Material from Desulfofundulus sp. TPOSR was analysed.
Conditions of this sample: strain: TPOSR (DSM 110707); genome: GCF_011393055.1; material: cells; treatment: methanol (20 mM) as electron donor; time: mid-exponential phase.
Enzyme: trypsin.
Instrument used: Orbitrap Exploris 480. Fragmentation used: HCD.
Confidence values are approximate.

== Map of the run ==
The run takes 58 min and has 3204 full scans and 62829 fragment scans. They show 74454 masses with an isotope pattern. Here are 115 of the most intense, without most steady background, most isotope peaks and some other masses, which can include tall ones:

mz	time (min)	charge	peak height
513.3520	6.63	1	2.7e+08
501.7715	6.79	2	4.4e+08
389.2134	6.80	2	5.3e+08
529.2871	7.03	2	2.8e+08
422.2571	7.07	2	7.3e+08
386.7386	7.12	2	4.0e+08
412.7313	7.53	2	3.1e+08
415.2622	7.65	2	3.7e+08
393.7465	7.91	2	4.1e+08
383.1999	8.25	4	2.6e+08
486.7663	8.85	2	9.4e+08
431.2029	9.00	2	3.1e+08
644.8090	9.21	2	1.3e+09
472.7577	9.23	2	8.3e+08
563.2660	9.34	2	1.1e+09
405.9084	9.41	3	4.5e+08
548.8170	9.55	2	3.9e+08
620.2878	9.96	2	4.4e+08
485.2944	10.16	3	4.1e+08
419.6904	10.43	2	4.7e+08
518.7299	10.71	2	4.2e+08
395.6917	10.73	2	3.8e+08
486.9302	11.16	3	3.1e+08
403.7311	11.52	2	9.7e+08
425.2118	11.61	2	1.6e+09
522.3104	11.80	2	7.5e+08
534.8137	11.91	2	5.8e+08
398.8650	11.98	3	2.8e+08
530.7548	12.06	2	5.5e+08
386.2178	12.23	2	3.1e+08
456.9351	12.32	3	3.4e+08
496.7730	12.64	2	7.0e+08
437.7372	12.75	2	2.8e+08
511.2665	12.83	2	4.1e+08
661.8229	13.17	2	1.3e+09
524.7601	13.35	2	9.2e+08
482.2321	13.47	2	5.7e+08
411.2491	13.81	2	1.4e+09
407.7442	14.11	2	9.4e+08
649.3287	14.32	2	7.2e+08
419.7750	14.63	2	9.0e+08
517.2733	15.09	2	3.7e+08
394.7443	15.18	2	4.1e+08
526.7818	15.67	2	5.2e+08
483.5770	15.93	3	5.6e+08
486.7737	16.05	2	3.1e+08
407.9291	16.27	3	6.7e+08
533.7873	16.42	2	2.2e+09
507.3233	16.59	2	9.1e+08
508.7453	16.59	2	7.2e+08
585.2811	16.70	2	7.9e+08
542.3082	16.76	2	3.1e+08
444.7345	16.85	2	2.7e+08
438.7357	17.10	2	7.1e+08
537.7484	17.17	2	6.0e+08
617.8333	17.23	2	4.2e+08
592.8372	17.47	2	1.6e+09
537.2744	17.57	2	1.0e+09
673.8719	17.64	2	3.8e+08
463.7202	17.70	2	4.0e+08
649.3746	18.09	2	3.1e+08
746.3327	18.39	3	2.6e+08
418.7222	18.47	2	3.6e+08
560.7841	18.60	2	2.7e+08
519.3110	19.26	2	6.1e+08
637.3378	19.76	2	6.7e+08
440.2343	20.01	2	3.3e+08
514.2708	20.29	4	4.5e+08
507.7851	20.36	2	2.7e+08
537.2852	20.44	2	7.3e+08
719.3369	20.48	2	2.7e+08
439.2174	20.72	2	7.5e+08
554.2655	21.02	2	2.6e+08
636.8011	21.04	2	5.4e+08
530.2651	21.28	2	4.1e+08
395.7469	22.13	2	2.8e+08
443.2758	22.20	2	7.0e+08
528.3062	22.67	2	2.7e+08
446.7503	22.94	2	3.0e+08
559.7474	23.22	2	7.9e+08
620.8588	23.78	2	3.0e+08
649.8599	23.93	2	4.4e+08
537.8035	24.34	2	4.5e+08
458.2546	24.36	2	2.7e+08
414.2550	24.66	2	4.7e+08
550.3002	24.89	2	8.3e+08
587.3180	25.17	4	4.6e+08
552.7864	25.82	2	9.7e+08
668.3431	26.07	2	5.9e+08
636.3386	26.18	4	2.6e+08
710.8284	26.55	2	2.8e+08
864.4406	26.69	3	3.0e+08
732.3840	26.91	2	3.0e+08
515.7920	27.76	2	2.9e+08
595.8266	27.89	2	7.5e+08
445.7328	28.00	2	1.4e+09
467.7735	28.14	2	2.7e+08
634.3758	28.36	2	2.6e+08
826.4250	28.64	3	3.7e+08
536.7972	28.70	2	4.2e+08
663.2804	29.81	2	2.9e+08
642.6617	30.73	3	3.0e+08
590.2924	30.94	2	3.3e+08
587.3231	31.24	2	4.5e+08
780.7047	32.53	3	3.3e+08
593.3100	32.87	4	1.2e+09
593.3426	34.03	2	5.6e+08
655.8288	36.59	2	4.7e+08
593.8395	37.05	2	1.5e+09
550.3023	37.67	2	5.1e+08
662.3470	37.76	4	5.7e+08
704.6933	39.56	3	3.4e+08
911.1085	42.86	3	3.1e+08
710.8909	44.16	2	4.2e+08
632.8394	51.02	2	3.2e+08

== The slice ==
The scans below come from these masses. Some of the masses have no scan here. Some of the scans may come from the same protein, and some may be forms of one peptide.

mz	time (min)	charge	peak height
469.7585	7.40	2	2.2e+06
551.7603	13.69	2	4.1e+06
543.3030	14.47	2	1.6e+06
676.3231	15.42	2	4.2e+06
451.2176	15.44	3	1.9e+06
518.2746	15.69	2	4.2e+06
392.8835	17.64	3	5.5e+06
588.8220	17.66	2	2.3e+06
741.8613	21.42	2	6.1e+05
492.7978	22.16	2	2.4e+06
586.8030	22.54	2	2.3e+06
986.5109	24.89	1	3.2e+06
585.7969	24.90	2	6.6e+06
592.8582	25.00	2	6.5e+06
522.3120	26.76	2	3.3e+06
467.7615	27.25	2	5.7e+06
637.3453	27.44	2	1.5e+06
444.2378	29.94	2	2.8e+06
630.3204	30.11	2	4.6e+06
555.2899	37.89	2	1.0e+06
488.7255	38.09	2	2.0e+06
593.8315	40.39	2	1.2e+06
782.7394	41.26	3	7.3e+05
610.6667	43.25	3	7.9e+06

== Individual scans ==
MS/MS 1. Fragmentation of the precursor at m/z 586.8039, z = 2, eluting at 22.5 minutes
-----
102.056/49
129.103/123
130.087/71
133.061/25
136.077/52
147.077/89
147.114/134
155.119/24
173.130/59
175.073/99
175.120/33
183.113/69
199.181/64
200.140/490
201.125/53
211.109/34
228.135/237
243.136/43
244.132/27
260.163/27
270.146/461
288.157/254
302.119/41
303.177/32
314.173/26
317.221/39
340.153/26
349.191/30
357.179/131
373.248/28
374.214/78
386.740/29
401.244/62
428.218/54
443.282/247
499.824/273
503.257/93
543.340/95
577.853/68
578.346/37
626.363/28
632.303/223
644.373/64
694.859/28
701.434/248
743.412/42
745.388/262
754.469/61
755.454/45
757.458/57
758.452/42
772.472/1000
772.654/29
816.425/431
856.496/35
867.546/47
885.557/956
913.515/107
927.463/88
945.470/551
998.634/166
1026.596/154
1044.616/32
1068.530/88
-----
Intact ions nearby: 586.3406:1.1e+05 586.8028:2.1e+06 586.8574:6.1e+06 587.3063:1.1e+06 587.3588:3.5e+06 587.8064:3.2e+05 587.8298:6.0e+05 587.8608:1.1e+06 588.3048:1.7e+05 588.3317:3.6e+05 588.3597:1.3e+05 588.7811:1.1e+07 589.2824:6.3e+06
Ions assigned: imm(E) (102.056); y(1) (175.120); a(2) (200.140); b(2)-NH3 (211.109); b(2) (228.135); y(3) (303.177); int. LEA (314.173); b(3)-NH3 (340.153); b(3) (357.179); y(4) (374.214); b(4) (428.218); y(5) (503.257); y(6) (632.303); y(7) (745.388); y(8) (816.425); y(9)-H2O (927.463); y(9) (945.470)
Proposed peptide: NLEALEEAGAR 99%
Source protein: Cobyrinate a,c-diamide synthase (cbiA, A0A1M6DAQ9, Desulfofundulus thermosubterraneus)

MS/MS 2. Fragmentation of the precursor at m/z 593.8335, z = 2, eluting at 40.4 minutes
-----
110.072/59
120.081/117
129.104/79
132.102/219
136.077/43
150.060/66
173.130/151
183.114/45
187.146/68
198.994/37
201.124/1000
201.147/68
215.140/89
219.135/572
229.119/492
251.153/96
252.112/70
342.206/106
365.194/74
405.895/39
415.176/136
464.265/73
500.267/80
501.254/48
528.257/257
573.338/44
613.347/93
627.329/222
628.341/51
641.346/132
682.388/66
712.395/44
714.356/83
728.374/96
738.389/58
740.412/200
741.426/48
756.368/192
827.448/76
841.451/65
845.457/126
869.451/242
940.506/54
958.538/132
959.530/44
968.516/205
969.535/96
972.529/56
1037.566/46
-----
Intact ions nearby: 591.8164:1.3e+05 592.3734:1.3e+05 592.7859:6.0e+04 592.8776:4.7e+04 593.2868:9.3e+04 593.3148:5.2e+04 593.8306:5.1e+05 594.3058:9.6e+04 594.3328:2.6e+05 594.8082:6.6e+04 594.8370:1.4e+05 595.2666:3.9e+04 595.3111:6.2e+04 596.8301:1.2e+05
Ions assigned: imm(H) (110.072); y(1) (132.102); imm(Y) (136.077); a(2) (201.124); y(2) (219.135); b(2) (229.119); int. HL (251.153); int. NH (252.112); b(3) (342.206); int. NHL (365.194); int. YNH (415.176); int. NHLV (464.265); int. LYNH (528.257); y(6) (682.388); a(6) (728.374); b(6) (756.368); y(7)-H2O (827.448); y(7) (845.457); b(7) (869.451); y(8) (958.538); b(8) (968.516)
Proposed peptide: DLLYNHLVSL 99%
Source protein: Aspartate aminotransferase (SAMN02745219_03478, A0A1M6MMJ2, Desulfofundulus thermosubterraneus)

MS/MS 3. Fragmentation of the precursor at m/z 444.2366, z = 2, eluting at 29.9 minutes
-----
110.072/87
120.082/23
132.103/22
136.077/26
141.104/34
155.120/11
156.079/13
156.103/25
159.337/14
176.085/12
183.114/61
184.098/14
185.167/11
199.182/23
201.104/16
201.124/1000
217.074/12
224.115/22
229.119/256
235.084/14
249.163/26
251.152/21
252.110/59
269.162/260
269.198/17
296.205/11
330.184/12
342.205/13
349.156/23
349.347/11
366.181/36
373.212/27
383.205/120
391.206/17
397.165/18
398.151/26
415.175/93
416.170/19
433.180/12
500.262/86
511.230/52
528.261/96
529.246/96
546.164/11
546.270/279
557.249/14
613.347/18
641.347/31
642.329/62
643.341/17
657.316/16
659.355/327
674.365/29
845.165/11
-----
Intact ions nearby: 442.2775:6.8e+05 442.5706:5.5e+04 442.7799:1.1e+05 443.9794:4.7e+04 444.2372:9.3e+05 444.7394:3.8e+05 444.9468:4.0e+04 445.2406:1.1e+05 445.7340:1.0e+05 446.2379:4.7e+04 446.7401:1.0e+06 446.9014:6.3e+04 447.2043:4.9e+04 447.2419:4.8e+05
Relative to scan 2, the neutral mass is about 299.19 Da lighter. Recurring here: scan 2's b(2), b(3) and y(1). Moved by the same mass: scan 2's y(7) to 546.270 (y(4) here), y(8) to 659.355 (y(5) here).
Ions assigned: imm(H) (110.072); y(1) (132.103); imm(Y) (136.077); a(2) (201.124); int. NH-CO (224.115); b(2) (229.119); y(2)-H2O (251.152); int. NH (252.110); y(2) (269.162); y(5)++ (330.184); b(3) (342.205); y(3)-NH3 (366.181); y(3) (383.205); int. YNH (415.175); y(4)-H2O (528.261); y(4)-NH3 (529.246); y(4) (546.270); y(5)-NH3 (642.329); y(5) (659.355)
Proposed peptide: DLLYNHL 98%
Source protein: Aspartate aminotransferase (SAMN02745219_03478, A0A1M6MMJ2, Desulfofundulus thermosubterraneus)

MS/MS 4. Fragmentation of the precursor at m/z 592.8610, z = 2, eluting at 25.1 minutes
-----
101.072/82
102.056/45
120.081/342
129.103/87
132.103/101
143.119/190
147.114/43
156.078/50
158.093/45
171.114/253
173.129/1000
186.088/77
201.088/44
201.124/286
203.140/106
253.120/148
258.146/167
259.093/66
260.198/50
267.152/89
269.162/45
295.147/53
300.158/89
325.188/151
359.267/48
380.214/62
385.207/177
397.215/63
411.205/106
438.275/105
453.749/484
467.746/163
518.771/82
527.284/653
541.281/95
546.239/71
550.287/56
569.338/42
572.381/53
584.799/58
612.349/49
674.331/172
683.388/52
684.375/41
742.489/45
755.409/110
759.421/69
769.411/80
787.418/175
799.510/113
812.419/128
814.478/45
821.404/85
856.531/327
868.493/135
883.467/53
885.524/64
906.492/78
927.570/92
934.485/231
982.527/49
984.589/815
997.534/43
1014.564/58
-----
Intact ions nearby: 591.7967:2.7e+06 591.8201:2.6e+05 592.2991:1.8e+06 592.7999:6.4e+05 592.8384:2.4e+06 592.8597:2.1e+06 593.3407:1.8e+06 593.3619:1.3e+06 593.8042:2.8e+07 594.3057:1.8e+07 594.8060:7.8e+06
Ions assigned: y(1)-H2O (129.103); y(1) (147.114); a(2) (173.129); int. GAG (186.088); b(2) (201.124); b(3) (258.146); y(2) (260.198); y(3) (359.267); y(5) (572.381); y(7) (742.489); y(8) (799.510); y(9) (856.531); y(10) (927.570); y(11) (984.589)
Proposed peptide: TVGAGGGLNVVLK 90%
Source protein: Aspartate aminotransferase (SAMN02745219_03478, A0A1M6MMJ2, Desulfofundulus thermosubterraneus)

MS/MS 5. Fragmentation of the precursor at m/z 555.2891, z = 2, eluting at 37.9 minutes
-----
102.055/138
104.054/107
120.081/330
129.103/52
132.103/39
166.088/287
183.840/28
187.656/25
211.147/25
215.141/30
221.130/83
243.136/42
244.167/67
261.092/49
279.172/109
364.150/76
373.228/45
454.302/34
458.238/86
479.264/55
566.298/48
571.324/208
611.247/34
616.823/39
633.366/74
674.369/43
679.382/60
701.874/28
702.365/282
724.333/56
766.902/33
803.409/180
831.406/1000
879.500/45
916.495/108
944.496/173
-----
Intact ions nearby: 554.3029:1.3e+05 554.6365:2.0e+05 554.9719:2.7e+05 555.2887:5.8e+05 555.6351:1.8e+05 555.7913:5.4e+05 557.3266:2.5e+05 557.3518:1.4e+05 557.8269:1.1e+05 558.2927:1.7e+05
Ions assigned: imm(E) (102.055); imm(M) (104.054); imm(F) (120.081); y(1) (166.088); int. EI-CO (215.141); int. EI (243.136); int. ME (261.092); y(2) (279.172); b(4) (458.238); b(5) (571.324); a(6) (674.369); b(6) (702.365); a(7) (803.409); b(7) (831.406); a(8) (916.495); b(8) (944.496)
Proposed peptide: TRAEIMELF 99%
Source protein: Crotonobetainyl-CoA:carnitine CoA-transferase CaiB (SAMN02745219_00381, A0A1M6BBY9, Desulfofundulus thermosubterraneus)

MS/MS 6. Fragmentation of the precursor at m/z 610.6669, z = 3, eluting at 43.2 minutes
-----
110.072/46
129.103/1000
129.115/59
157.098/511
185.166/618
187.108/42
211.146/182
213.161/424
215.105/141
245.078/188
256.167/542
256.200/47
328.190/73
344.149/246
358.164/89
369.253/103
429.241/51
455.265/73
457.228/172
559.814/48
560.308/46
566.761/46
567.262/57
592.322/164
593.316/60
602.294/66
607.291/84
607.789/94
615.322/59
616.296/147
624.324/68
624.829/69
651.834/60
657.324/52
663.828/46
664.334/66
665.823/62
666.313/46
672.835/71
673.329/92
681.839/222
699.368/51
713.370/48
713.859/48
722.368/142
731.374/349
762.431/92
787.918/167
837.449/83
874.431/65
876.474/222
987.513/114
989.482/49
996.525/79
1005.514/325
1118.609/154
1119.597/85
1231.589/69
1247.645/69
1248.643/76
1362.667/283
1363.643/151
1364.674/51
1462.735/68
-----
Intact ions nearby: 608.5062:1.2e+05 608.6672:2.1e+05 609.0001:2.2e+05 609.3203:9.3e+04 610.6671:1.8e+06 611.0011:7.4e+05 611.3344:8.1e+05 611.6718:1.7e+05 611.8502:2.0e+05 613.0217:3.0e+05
Ions assigned: imm(H) (110.072); a(2) (129.103); b(2) (157.098); int. SV (187.108); y(2)-H2O (213.161); int. VD (215.105); int. DE (245.078); b(3) (256.167); int. LVD (328.190); int. VDE (344.149); int. DEI (358.164); b(4) (369.253); y(4) (455.265); int. LVDE (457.228); y(5) (592.322); y(11)-H2O++ (615.322); y(11)++ (624.324); y(11)++ iso1 (624.829); y(12)-H2O++ (672.835); y(12)-NH3++ (673.329); y(12)++ (681.839); y(13)-H2O++ (722.368); y(13)++ (731.374); y(7) (762.431); y(14)++ (787.918); y(15)++ (837.449); y(8) (876.474); y(9)-H2O (987.513); y(9) (1005.514); y(10) (1118.609); y(11) (1247.645); y(11) iso1 (1248.643); y(12) (1362.667)
Proposed peptide: GVVLVDEIENGLHHSVL 99%
Source protein: AAA family ATPase (GFC01_00425, A0A6N7IMD9, Desulfofundulus thermobenzoicus)

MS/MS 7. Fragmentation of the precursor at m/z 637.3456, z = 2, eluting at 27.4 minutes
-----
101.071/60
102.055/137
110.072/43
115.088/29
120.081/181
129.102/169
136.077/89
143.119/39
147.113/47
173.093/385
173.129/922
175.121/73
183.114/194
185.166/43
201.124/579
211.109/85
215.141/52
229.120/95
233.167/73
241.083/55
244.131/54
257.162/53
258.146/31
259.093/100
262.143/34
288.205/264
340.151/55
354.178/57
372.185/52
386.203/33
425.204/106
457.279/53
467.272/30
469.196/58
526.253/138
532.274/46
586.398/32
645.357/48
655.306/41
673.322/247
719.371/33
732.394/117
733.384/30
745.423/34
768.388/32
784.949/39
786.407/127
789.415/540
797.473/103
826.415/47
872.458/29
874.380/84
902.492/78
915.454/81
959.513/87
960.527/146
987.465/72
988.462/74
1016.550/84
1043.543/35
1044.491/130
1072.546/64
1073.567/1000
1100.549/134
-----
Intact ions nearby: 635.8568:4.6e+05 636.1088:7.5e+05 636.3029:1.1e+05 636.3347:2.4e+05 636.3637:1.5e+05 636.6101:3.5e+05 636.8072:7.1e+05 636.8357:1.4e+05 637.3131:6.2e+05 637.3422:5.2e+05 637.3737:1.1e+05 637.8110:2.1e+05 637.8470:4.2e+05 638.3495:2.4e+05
Ions assigned: imm(E) (102.055); a(2) (173.129); y(1) (175.121); b(2)-H2O (183.114); b(2) (201.124); int. DI (229.120); b(3) (258.146); y(2) (288.205); b(5)-H2O (354.178); b(5) (372.185); y(3)-NH3 (386.203); y(4) (532.274); y(5) (645.357); y(6) (732.394); y(7) (789.415); y(8) (902.492); y(9) (959.513); y(10) (1016.550); y(11) (1073.567)
Proposed peptide: TVGGGIGSLEDIR 99%
Source protein: Imidazole glycerol phosphate synthase subunit HisF (hisF, A0A1M6IUI9, Desulfofundulus thermosubterraneus)

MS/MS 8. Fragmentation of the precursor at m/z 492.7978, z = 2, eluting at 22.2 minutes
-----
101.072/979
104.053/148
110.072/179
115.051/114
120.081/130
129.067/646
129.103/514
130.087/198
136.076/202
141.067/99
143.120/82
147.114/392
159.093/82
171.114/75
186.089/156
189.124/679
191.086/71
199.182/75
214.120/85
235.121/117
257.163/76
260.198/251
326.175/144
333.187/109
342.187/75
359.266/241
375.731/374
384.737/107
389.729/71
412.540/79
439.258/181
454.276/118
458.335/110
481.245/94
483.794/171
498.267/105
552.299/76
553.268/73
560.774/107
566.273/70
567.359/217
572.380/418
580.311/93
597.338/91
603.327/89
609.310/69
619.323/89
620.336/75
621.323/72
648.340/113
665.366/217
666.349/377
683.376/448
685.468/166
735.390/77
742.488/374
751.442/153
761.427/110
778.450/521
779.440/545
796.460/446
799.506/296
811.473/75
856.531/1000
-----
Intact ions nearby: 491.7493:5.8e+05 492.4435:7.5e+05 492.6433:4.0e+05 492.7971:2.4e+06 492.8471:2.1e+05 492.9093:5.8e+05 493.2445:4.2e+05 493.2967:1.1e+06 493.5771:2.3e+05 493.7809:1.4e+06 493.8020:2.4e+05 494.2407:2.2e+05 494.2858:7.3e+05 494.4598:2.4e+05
Against scan 4, the neutral mass is about 200.13 Da lighter. The peaks in common include that scan's y(1), y(2), y(3), y(5), y(7), y(8) and y(9).
Ions assigned: a(2) (101.072); b(2) (129.067); y(1)-H2O (129.103); y(1)-NH3 (130.087); y(1) (147.114); b(3) (186.089); y(2) (260.198); y(3) (359.266); y(4) (458.335); prec-H2O++ (483.794); y(5) (572.380); b(8)-NH3 (609.310); y(6) (685.468); y(7) (742.488); y(8) (799.506); y(9) (856.531)
Proposed peptide: GAGGGLNVVLK 99%
Source protein: Aspartate aminotransferase (SAMN02745219_03478, A0A1M6MMJ2, Desulfofundulus thermosubterraneus)

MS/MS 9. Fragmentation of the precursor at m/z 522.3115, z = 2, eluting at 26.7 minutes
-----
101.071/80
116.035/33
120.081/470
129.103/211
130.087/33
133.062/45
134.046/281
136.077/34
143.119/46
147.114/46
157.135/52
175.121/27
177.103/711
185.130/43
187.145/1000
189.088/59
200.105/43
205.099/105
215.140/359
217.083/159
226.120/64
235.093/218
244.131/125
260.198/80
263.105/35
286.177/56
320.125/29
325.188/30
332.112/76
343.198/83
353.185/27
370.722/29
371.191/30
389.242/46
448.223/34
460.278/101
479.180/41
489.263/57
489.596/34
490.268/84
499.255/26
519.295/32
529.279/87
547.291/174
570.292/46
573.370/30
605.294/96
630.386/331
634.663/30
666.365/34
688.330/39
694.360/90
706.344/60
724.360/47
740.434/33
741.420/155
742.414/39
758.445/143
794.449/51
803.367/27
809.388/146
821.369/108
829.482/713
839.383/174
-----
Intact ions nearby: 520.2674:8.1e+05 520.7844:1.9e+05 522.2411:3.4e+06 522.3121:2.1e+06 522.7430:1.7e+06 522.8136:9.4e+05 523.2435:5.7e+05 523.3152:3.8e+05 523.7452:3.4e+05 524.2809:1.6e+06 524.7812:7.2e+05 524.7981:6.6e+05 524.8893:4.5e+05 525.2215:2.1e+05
Ions assigned: imm(Q) (101.071); y(1)-H2O (129.103); y(1)-NH3 (130.087); y(1) (147.114); int. LA-CO (157.135); int. LA (185.130); a(2) (187.145); int. AQ (200.105); b(2) (215.140); y(2) (260.198); b(3) (286.177); y(7)-H2O++ (370.722); y(3) (389.242); y(4) (460.278); y(5) (573.370); y(6) (630.386); y(7)-H2O (740.434); y(7)-NH3 (741.420); y(7) (758.445); y(8) (829.482)
Proposed peptide: TLAQGLAELK 99%
Source protein: NADH dehydrogenase (SAMN02745219_00192, A0A1M6ALH5, Desulfofundulus thermosubterraneus)

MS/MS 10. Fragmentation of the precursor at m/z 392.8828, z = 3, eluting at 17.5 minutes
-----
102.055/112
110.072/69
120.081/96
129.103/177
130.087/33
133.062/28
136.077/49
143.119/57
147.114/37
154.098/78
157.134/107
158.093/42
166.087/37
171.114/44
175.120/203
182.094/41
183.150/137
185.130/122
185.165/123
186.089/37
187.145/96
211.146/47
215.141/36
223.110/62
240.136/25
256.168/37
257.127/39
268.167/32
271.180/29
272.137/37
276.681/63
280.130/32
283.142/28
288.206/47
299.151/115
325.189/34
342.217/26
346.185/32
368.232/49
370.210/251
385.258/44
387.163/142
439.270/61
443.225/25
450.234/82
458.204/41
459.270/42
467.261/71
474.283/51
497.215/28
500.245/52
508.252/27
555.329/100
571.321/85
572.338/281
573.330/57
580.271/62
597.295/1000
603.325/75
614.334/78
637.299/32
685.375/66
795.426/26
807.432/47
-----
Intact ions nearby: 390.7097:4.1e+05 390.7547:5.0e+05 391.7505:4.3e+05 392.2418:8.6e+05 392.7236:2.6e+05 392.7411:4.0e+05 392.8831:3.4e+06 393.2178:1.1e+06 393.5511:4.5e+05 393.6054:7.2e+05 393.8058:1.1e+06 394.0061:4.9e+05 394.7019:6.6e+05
Ions assigned: imm(H) (110.072); a(2) (157.134); y(1)-NH3 (158.093); y(1) (175.120); int. PI-CO (183.150); b(2) (185.130); int. AN (186.089); int. PI (211.146); b(3) (256.168); int. AAN (257.127); int. IPG (268.167); int. ANP (283.142); y(5)++ (299.151); int. NPI (325.189); a(4) (342.217); b(4) (370.210); a(5) (439.270); y(3) (443.225); b(5)-NH3 (450.234); b(5) (467.261); y(4) (500.245); y(5)-NH3 (580.271); y(5) (597.295); y(7) (807.432)
Proposed peptide: LAANPIPGMHR 99%
Source protein: Aspartate aminotransferase (SAMN02745219_03478, A0A1M6MMJ2, Desulfofundulus thermosubterraneus)

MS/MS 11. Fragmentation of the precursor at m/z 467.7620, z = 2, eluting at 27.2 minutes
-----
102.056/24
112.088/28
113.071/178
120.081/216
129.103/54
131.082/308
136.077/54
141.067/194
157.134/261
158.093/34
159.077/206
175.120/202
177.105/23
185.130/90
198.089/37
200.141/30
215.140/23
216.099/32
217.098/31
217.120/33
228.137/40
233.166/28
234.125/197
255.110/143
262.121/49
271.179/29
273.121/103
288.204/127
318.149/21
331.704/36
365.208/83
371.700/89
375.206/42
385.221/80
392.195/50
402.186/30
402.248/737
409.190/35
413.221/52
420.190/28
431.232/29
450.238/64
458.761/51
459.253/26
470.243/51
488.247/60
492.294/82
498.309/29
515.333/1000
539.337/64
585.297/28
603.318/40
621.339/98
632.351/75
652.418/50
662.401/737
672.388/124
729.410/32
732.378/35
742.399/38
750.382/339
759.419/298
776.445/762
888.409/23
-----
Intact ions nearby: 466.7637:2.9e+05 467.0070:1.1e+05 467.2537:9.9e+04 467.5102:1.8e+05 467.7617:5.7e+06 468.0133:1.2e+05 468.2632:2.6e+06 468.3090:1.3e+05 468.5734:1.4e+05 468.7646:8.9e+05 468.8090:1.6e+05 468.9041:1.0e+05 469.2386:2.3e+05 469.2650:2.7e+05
Ions assigned: imm(R-NH3) (112.088); imm(F) (120.081); a(2) (131.082); b(2)-H2O (141.067); y(1)-NH3 (158.093); b(2) (159.077); y(1) (175.120); int. TN-H2O (198.089); int. LN-CO (200.141); int. TN (216.099); int. LN (228.137); int. NF-CO (234.125); b(3)-H2O (255.110); int. NF (262.121); y(2)-NH3 (271.179); b(3) (273.121); y(2) (288.204); y(5)++ (331.704); int. NFL (375.206); y(3)-NH3 (385.221); a(4) (392.195); y(3) (402.248); b(4) (420.190); prec-H2O++ (458.761); y(4)-NH3 (498.309); y(4) (515.333); y(5) (662.401); b(7)-H2O (742.399); y(6)-NH3 (759.419); y(6) (776.445)
Proposed peptide: GTNFLNLR 95%
Source protein: Imidazole glycerol phosphate synthase subunit HisF (hisF, A0A1M6IUI9, Desulfofundulus thermosubterraneus)

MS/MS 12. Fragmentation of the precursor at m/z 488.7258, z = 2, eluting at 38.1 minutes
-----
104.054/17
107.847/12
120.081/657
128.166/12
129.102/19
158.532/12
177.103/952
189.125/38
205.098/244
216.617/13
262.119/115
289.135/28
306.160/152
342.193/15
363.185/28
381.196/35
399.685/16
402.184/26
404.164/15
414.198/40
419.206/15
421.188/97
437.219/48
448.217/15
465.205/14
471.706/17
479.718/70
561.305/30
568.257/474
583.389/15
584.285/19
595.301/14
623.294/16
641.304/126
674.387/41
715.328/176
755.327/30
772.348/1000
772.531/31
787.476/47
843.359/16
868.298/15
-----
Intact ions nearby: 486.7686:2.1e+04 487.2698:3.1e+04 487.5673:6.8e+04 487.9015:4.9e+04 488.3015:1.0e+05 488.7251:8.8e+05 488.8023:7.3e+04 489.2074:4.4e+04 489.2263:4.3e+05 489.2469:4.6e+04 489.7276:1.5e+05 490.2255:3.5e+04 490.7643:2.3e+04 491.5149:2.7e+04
Ions assigned: imm(M) (104.054); imm(F) (120.081); a(2) (177.103); b(2) (205.098); b(3) (262.119); y(2)-NH3 (289.135); y(2) (306.160); y(3)-NH3 (404.164); b(7)++ (414.198); int. FDR (419.206); y(3) (421.188); prec-H2O++ (479.718); y(4) (568.257); y(5) (715.328); y(6)-NH3 (755.327); y(6) (772.348)
Proposed peptide: GFGFFDRM 99%
Source protein: NADH dehydrogenase (SAMN02745219_00192, A0A1M6ALH5, Desulfofundulus thermosubterraneus)

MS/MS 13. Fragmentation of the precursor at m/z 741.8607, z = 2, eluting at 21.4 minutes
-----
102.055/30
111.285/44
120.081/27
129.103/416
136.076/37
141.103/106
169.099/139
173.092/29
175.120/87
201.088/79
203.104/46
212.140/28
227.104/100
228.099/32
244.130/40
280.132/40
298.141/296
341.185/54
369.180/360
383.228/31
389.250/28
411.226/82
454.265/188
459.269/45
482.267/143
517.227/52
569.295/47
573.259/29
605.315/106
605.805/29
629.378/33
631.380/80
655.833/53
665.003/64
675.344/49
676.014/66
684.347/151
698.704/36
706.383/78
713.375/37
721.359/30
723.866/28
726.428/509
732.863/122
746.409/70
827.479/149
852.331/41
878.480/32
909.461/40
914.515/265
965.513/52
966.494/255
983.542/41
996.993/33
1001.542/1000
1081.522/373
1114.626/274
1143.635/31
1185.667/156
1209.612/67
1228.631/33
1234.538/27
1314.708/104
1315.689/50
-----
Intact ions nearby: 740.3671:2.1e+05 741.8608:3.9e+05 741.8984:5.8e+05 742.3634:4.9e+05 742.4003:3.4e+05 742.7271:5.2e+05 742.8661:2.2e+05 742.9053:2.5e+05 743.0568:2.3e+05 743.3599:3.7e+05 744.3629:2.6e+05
Ions assigned: imm(E) (102.055); imm(Y) (136.076); y(1) (175.120); y(3) (389.250); b(5) (517.227); y(10)++ (605.315); y(5) (631.380); y(11)++ (655.833); y(12)-H2O++ (675.344); y(12)++ (684.347); prec-H2O++ (732.863); y(6) (746.409); b(8) (852.331); y(8) (966.494); y(9) (1081.522); y(10) (1209.612)
Proposed peptide: DGTKDGYDLELTR 99%
Source protein: Imidazole glycerol phosphate synthase subunit HisF (hisF, A0A1M6IUI9, Desulfofundulus thermosubterraneus)

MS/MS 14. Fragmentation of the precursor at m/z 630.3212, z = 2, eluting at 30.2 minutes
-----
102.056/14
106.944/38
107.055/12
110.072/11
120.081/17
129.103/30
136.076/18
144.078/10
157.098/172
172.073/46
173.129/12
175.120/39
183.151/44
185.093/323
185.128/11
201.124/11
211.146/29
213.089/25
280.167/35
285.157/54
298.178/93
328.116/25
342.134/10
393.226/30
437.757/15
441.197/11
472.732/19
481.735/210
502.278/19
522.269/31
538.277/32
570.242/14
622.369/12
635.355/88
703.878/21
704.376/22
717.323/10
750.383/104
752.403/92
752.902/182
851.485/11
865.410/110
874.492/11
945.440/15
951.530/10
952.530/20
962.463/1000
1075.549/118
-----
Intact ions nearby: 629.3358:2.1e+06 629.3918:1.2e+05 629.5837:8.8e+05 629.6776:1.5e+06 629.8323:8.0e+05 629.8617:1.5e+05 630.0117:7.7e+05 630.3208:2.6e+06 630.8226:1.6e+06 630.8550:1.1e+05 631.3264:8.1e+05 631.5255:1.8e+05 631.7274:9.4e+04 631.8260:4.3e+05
Ions assigned: imm(E) (102.056); imm(F) (120.081); a(2) (157.098); y(1) (175.120); int. PL-CO (183.151); b(2) (185.093); int. PL (211.146); int. PD (213.089); b(3)-H2O (280.167); b(3) (298.178); int. PDD (328.116); y(3) (393.226); int. LPDD (441.197); y(8)-H2O++ (472.732); y(8)++ (481.735); y(4) (522.269); y(9)++ (538.277); int. PDDLE (570.242); y(5) (635.355); y(6) (750.383); y(7) (865.410); y(8)-NH3 (945.440); y(8) (962.463); y(9) (1075.549)
Proposed peptide: SPLPDDLEFAR 99%
Source protein: Aspartate aminotransferase (SAMN02745219_03478, A0A1M6MMJ2, Desulfofundulus thermosubterraneus)

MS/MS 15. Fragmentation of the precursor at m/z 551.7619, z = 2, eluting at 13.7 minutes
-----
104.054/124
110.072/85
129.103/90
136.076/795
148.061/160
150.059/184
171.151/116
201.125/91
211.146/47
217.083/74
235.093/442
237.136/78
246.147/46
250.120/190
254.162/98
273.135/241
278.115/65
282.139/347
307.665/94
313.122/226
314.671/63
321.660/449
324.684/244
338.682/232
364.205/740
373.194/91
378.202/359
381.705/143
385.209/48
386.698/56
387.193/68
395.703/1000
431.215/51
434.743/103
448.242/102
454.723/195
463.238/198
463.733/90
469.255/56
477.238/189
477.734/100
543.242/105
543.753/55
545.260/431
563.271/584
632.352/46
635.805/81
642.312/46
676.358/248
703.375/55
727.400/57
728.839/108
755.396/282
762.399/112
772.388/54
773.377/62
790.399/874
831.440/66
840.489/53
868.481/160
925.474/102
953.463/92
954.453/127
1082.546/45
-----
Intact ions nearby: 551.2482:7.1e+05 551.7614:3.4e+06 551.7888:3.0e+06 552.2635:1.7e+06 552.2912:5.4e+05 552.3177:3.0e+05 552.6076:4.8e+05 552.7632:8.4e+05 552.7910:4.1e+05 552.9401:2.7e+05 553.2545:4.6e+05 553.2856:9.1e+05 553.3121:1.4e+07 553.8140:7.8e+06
Ions assigned: imm(M) (104.054); imm(H) (110.072); imm(Y) (136.076); y(1) (150.059); b(2)-NH3 (237.136); int. NY-CO (250.120); b(2) (254.162); b(5)-H2O++ (273.135); int. NY (278.115); b(5)++ (282.139); y(2) (313.122); b(6)++ (338.682); b(7)-H2O++ (386.698); b(7)-NH3++ (387.193); b(7)++ (395.703); b(4)-NH3 (431.215); b(4) (448.242); b(8)++ (477.238); prec-NH3++ (543.242); b(5)-H2O (545.260); b(5) (563.271); b(6) (676.358); a(7) (762.399); b(7)-H2O (772.388); b(7)-NH3 (773.377); b(7) (790.399); a(8) (925.474); b(8) (953.463)
Proposed peptide: RPGHDINYM 99%
Source protein: Crotonobetainyl-CoA:carnitine CoA-transferase CaiB (SAMN02745219_00381, A0A1M6BBY9, Desulfofundulus thermosubterraneus)

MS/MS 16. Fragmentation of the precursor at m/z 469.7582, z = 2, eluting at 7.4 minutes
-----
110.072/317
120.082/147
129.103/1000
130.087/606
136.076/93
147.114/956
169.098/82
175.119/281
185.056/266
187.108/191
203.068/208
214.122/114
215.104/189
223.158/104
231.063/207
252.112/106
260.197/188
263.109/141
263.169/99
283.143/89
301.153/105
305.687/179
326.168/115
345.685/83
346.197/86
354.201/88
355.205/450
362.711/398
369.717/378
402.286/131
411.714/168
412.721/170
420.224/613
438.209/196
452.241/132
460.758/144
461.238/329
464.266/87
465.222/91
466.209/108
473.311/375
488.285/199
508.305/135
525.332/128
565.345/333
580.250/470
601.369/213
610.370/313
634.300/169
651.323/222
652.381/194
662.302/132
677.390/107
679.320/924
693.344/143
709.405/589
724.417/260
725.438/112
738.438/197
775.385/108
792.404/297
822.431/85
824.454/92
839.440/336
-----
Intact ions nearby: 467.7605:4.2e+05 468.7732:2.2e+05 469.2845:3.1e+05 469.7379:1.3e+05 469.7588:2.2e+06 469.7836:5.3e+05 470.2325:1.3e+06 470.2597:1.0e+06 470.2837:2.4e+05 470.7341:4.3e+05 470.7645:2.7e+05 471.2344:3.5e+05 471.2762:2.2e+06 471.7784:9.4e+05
Ions assigned: imm(H) (110.072); y(1)-H2O (129.103); y(1)-NH3 (130.087); y(1) (147.114); a(2) (187.108); int. GGV (214.122); b(2) (215.104); int. NH (252.112); y(2) (260.197); a(3) (301.153); y(6)++ (305.687); y(7)-NH3++ (354.201); y(7)++ (362.711); y(8)-NH3++ (411.714); y(8)++ (420.224); a(4) (438.209); prec-H2O++ (460.758); b(4) (466.209); y(5) (473.311); b(6) (580.250); y(6) (610.370); a(7) (651.323); b(7) (679.320); y(7) (724.417); b(8)-NH3 (775.385); b(8) (792.404); y(8) (839.440)
Proposed peptide: VDNHGGVIK 99%
Source protein: Aspartate aminotransferase (SAMN02745219_03478, A0A1M6MMJ2, Desulfofundulus thermosubterraneus)

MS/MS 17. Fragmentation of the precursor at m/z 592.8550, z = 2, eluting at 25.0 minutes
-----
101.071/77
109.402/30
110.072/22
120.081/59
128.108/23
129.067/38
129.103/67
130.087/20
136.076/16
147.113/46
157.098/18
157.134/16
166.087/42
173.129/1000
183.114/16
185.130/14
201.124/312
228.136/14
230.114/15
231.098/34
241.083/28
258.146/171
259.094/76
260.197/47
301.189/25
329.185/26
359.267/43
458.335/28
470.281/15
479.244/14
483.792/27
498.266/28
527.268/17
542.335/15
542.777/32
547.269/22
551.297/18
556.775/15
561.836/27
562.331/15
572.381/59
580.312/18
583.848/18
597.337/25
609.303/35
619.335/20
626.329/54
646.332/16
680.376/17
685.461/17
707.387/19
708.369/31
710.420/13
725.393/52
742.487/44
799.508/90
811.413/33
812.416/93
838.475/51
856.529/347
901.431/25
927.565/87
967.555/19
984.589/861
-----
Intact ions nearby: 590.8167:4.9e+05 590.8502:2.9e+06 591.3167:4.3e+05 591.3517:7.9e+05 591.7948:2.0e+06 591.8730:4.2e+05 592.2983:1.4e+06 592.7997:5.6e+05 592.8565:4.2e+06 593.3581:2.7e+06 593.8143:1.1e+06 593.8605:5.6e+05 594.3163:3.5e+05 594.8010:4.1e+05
Same precursor as scan 4 and at about the same time. Shared peaks include that scan's y(2), y(3), y(5), y(7), y(8), y(9), y(10) and y(11).
Ions assigned: int. GA-CO (101.071); int. GA (129.067); y(1)-H2O (129.103); y(1)-NH3 (130.087); y(1) (147.113); int. VG (157.098); a(2) (173.129); b(2)-H2O (183.114); b(2) (201.124); int. LN (228.136); b(3) (258.146); y(2) (260.197); a(4) (301.189); b(4) (329.185); y(3) (359.267); y(4) (458.335); y(12)++ (542.335); y(5) (572.381); prec-H2O++ (583.848); y(6) (685.461); y(7) (742.487); y(8) (799.508); y(9) (856.529); y(10) (927.565); y(11)-NH3 (967.555); y(11) (984.589)
Proposed peptide: TVGAGGGLNVVLK 99%
Source protein: Aspartate aminotransferase (SAMN02745219_03478, A0A1M6MMJ2, Desulfofundulus thermosubterraneus)

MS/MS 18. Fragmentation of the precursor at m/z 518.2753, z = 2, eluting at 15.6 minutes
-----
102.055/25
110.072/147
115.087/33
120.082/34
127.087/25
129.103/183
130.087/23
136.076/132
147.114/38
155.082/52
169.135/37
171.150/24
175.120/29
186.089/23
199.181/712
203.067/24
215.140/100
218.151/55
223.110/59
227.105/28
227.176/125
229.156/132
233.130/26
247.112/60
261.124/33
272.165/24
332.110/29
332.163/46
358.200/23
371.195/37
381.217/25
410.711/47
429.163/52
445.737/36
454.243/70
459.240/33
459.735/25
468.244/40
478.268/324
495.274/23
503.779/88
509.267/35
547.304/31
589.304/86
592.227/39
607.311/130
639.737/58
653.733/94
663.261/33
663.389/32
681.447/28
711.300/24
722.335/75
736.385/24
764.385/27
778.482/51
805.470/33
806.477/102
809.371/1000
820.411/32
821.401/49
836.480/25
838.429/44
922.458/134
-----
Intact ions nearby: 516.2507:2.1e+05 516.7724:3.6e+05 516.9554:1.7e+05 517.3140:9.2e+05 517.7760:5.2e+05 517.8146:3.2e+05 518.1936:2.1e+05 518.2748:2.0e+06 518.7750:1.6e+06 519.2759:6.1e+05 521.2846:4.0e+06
Ions assigned: imm(E) (102.055); y(1)-H2O (129.103); y(1)-NH3 (130.087); imm(Y) (136.076); y(1) (147.114); a(2) (199.181); int. SD (203.067); y(2) (218.151); int. EP (227.105); b(2) (227.176); int. PY-CO (233.130); int. PY (261.124); int. SDE (332.110); int. PYA (332.163); y(3) (381.217); int. SDEP (429.163); y(4) (478.268); prec-H2O++ (509.267); y(5)-H2O (589.304); y(5) (607.311); y(6) (722.335); y(7) (809.371); y(8) (922.458)
Proposed peptide: LISDEPYAK 99%
Source protein: Aspartate aminotransferase (SAMN02745219_03478, A0A1M6MMJ2, Desulfofundulus thermosubterraneus)

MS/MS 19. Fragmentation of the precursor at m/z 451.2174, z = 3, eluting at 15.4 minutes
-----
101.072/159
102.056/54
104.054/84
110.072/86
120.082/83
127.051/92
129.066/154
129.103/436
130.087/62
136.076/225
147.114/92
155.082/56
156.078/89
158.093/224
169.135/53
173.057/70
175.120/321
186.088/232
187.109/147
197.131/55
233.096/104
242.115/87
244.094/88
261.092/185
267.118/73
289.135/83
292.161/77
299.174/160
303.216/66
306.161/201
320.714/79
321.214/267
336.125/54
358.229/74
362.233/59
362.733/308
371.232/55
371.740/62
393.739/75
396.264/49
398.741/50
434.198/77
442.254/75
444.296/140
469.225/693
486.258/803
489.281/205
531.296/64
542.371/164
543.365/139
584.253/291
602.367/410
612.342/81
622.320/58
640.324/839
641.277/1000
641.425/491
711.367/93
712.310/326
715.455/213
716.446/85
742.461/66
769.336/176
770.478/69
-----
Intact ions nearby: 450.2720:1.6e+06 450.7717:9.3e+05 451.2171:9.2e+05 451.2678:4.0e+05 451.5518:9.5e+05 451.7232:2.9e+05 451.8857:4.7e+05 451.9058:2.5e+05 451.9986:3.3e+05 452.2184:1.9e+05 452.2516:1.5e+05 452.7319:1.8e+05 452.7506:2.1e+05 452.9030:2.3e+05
Ions assigned: int. GA-CO (101.072); imm(E) (102.056); imm(M) (104.054); int. GA (129.066); imm(Y) (136.076); int. PG (155.082); y(1)-NH3 (158.093); int. GD (173.057); y(1) (175.120); int. GAG (186.088); int. AGD (244.094); y(2)-NH3 (289.135); b(5)++ (292.161); y(2) (306.161); b(3) (371.232); y(3) (469.225); b(4) (486.258); y(4) (584.253); a(6) (612.342); b(6)-H2O (622.320); b(6) (640.324); y(5) (641.277); b(7) (711.367); y(6) (712.310); y(7) (769.336)
Proposed peptide: KIEDPGAGDYMR 99%
Source protein: Crotonobetainyl-CoA:carnitine CoA-transferase CaiB (SAMN02745219_00381, A0A1M6BBY9, Desulfofundulus thermosubterraneus)

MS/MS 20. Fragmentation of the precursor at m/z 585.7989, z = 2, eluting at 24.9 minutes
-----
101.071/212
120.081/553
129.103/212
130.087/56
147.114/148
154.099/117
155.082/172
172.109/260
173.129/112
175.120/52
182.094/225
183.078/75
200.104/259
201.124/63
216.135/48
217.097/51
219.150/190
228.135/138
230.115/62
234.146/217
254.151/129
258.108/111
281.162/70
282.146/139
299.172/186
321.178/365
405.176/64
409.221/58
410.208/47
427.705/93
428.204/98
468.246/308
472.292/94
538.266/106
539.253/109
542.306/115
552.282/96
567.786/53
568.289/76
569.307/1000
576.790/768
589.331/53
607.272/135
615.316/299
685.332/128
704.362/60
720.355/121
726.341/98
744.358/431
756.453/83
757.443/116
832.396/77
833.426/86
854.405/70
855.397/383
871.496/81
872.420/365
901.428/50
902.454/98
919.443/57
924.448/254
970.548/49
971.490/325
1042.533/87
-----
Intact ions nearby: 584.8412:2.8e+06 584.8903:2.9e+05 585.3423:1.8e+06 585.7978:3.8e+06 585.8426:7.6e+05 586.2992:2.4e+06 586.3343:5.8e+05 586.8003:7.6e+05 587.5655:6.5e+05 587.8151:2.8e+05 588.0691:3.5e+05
Ions assigned: a(1) (101.071); imm(F) (120.081); y(1)-H2O (129.103); y(1)-NH3 (130.087); y(1) (147.114); a(2) (172.109); b(2)-H2O (182.094); b(2)-NH3 (183.078); b(2) (200.104); y(2)-H2O (216.135); int. VQ (228.135); int. QE-CO (230.115); y(2) (234.146); int. QE (258.108); b(3)-H2O (281.162); b(3)-NH3 (282.146); b(3) (299.172); y(3) (321.178); int. QEF (405.176); b(4)-H2O (409.221); b(4)-NH3 (410.208); y(7)-H2O++ (427.705); y(7)-NH3++ (428.204); y(4) (468.246); b(5)-H2O (538.266); b(5)-NH3 (539.253); prec-H2O++ (576.790); y(5) (615.316); b(6)-H2O (685.332); y(6) (744.358); b(7)-H2O (832.396); y(7)-H2O (854.405); y(7)-NH3 (855.397); y(7) (872.420); b(8)-H2O (919.443); y(8) (971.490); y(9) (1042.533)
Proposed peptide: QAVQEFFSSK 99%
Source protein: Crotonobetainyl-CoA:carnitine CoA-transferase CaiB (SAMN02745219_00381, A0A1M6BBY9, Desulfofundulus thermosubterraneus)

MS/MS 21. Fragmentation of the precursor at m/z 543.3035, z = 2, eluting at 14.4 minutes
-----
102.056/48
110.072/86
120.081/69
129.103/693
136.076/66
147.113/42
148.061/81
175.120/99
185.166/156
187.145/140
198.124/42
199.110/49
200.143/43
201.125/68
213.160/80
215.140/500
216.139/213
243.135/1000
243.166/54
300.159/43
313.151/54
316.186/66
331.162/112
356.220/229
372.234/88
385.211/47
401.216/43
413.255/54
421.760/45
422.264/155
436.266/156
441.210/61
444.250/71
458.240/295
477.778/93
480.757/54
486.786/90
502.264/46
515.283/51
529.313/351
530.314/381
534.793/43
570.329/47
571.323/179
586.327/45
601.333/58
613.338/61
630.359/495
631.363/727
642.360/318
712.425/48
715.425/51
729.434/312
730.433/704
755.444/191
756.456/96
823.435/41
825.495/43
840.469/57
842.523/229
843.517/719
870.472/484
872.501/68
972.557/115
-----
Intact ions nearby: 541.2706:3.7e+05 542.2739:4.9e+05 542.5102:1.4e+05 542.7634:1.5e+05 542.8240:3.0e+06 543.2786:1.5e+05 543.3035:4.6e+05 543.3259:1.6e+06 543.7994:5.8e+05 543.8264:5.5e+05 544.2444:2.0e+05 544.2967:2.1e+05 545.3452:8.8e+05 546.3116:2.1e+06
Ions assigned: imm(E) (102.056); y(1) (175.120); b(2)-H2O (198.124); b(2)-NH3 (199.110); b(2) (216.139); int. DLA (300.159); b(3)-H2O (313.151); b(3) (331.162); y(4)-NH3 (441.210); b(4) (444.250); y(4) (458.240); b(5) (515.283); prec-NH3++ (534.793); y(5) (571.323); y(6) (642.360); y(7) (755.444); y(8) (870.472)
Proposed peptide: SKDLALPGER 99%
Source protein: Aspartate aminotransferase (SAMN02745219_03478, A0A1M6MMJ2, Desulfofundulus thermosubterraneus)

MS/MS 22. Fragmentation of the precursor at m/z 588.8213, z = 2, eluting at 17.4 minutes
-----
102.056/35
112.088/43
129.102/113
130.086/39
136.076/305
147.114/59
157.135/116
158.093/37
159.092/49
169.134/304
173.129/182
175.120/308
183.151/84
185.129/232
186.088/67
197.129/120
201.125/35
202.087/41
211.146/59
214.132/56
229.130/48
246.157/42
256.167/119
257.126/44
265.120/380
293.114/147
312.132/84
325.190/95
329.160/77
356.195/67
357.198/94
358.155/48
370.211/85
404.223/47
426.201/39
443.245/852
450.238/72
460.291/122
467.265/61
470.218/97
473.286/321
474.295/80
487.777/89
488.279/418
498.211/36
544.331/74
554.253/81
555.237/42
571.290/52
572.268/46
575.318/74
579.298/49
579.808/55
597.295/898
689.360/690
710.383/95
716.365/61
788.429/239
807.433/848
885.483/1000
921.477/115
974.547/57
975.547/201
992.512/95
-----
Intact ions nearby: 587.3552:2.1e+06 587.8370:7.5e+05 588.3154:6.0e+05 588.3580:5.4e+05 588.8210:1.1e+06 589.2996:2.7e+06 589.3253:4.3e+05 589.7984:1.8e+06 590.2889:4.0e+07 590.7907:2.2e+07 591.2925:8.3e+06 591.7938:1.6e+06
The same neutral mass as scan 10, at another charge and at about the same time. Recurring here: that scan's b(2), b(3), b(4), b(5), y(1), y(5) and y(7).
Ions assigned: imm(R-NH3) (112.088); a(2) (157.135); y(1)-NH3 (158.093); y(1) (175.120); b(2) (185.129); b(3) (256.167); int. AAN (257.126); int. NPI (325.190); b(4) (370.211); y(7)++ (404.223); b(5)-NH3 (450.238); b(5) (467.265); y(5) (597.295); y(6) (710.383); y(7) (807.433); y(8) (921.477); y(9) (992.512)
Proposed peptide: LAANPIPGMHR 99%
Source protein: Aspartate aminotransferase (SAMN02745219_03478, A0A1M6MMJ2, Desulfofundulus thermosubterraneus)

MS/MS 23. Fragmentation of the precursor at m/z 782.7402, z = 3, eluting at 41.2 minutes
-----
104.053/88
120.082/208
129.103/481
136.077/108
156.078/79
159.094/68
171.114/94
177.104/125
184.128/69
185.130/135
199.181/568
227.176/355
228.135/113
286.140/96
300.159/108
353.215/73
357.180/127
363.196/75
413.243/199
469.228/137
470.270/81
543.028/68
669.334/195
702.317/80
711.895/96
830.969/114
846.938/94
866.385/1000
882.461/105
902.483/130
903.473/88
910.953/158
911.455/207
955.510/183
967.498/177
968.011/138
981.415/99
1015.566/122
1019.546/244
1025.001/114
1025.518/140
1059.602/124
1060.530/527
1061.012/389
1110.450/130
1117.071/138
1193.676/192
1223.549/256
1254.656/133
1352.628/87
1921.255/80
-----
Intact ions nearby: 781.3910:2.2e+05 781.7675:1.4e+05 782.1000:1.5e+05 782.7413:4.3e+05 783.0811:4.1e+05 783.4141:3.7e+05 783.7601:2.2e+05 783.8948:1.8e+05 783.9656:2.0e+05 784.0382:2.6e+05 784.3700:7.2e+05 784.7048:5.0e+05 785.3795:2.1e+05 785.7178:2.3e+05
Ions assigned: imm(M) (104.053); imm(Y) (136.077); int. LG (171.114); int. LA (185.130); a(2) (199.181); b(2) (227.176); int. DLG (286.140); int. LAD (300.159); int. ADLG (357.180); b(4) (413.243); y(3) (469.228); y(15)++ (846.938); y(8) (866.385); y(17)++ (910.953); y(17)++ iso1 (911.455); y(18)++ (967.498); y(9) (981.415); y(19)++ (1025.001); y(20)++ (1060.530); y(10) (1110.450); y(21)++ (1117.071); y(11) (1223.549)
Proposed peptide: ILADLGAEVLKIEDPGAGDYMR 90%
Source protein: Crotonobetainyl-CoA:carnitine CoA-transferase CaiB (SAMN02745219_00381, A0A1M6BBY9, Desulfofundulus thermosubterraneus)

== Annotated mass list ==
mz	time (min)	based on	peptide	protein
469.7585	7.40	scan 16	VDNHGGVIK	Aspartate aminotransferase (A0A1M6MMJ2)
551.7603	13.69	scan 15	RPGHDINYM	Crotonobetainyl-CoA:carnitine CoA-transferase CaiB (A0A1M6BBY9)
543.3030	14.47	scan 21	SKDLALPGER	Aspartate aminotransferase (A0A1M6MMJ2)
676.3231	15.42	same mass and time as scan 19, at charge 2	KIEDPGAGDYMR	Crotonobetainyl-CoA:carnitine CoA-transferase CaiB (A0A1M6BBY9)
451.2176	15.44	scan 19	KIEDPGAGDYMR	Crotonobetainyl-CoA:carnitine CoA-transferase CaiB (A0A1M6BBY9)
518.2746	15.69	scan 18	LISDEPYAK	Aspartate aminotransferase (A0A1M6MMJ2)
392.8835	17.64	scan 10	LAANPIPGMHR	Aspartate aminotransferase (A0A1M6MMJ2)
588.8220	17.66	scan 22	LAANPIPGMHR	Aspartate aminotransferase (A0A1M6MMJ2)
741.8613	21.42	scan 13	DGTKDGYDLELTR	hisF
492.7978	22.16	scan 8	GAGGGLNVVLK	Aspartate aminotransferase (A0A1M6MMJ2)
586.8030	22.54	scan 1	NLEALEEAGAR	cbiA
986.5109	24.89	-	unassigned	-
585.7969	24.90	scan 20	QAVQEFFSSK	Crotonobetainyl-CoA:carnitine CoA-transferase CaiB (A0A1M6BBY9)
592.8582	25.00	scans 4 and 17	TVGAGGGLNVVLK	Aspartate aminotransferase (A0A1M6MMJ2)
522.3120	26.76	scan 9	TLAQGLAELK	NADH dehydrogenase (A0A1M6ALH5)
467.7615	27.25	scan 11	GTNFLNLR	hisF
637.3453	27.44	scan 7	TVGGGIGSLEDIR	hisF
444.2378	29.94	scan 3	DLLYNHL	Aspartate aminotransferase (A0A1M6MMJ2)
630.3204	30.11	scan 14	SPLPDDLEFAR	Aspartate aminotransferase (A0A1M6MMJ2)
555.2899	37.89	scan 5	TRAEIMELF	Crotonobetainyl-CoA:carnitine CoA-transferase CaiB (A0A1M6BBY9)
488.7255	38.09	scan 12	GFGFFDRM	NADH dehydrogenase (A0A1M6ALH5)
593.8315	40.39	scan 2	DLLYNHLVSL	Aspartate aminotransferase (A0A1M6MMJ2)
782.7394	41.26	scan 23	ILADLGAEVLKIEDPGAGDYMR	Crotonobetainyl-CoA:carnitine CoA-transferase CaiB (A0A1M6BBY9)
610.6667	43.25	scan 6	GVVLVDEIENGLHHSVL	AAA family ATPase (A0A6N7IMD9)

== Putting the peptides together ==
- Scans 2, 3, 4, 8, 10, 14, 16, 17, 18, 21 and 22: 9 peptides of Aspartate aminotransferase (SAMN02745219_03478, A0A1M6MMJ2, Desulfofundulus thermosubterraneus). These scans cover residues 59-69, 103-115, 138-146, 210-218, 243-252, 310-319 and 336-346 of its 395 residues.
- Scans 5, 15, 19, 20 and 23: 5 peptides of Crotonobetainyl-CoA:carnitine CoA-transferase CaiB (SAMN02745219_00381, A0A1M6BBY9, Desulfofundulus thermosubterraneus). These scans cover residues 25-46, 135-143 and 281-299 of its 388 residues.
- Scans 7, 11 and 13: 3 peptides of Imidazole glycerol phosphate synthase subunit HisF (hisF, A0A1M6IUI9, Desulfofundulus thermosubterraneus). These scans cover residues 20-27, 78-90 and 177-189 of its 254 residues.
- Scans 9 and 12: 2 peptides of NADH dehydrogenase (SAMN02745219_00192, A0A1M6ALH5, Desulfofundulus thermosubterraneus). These scans cover residues 151-158 and 285-294 of its 294 residues.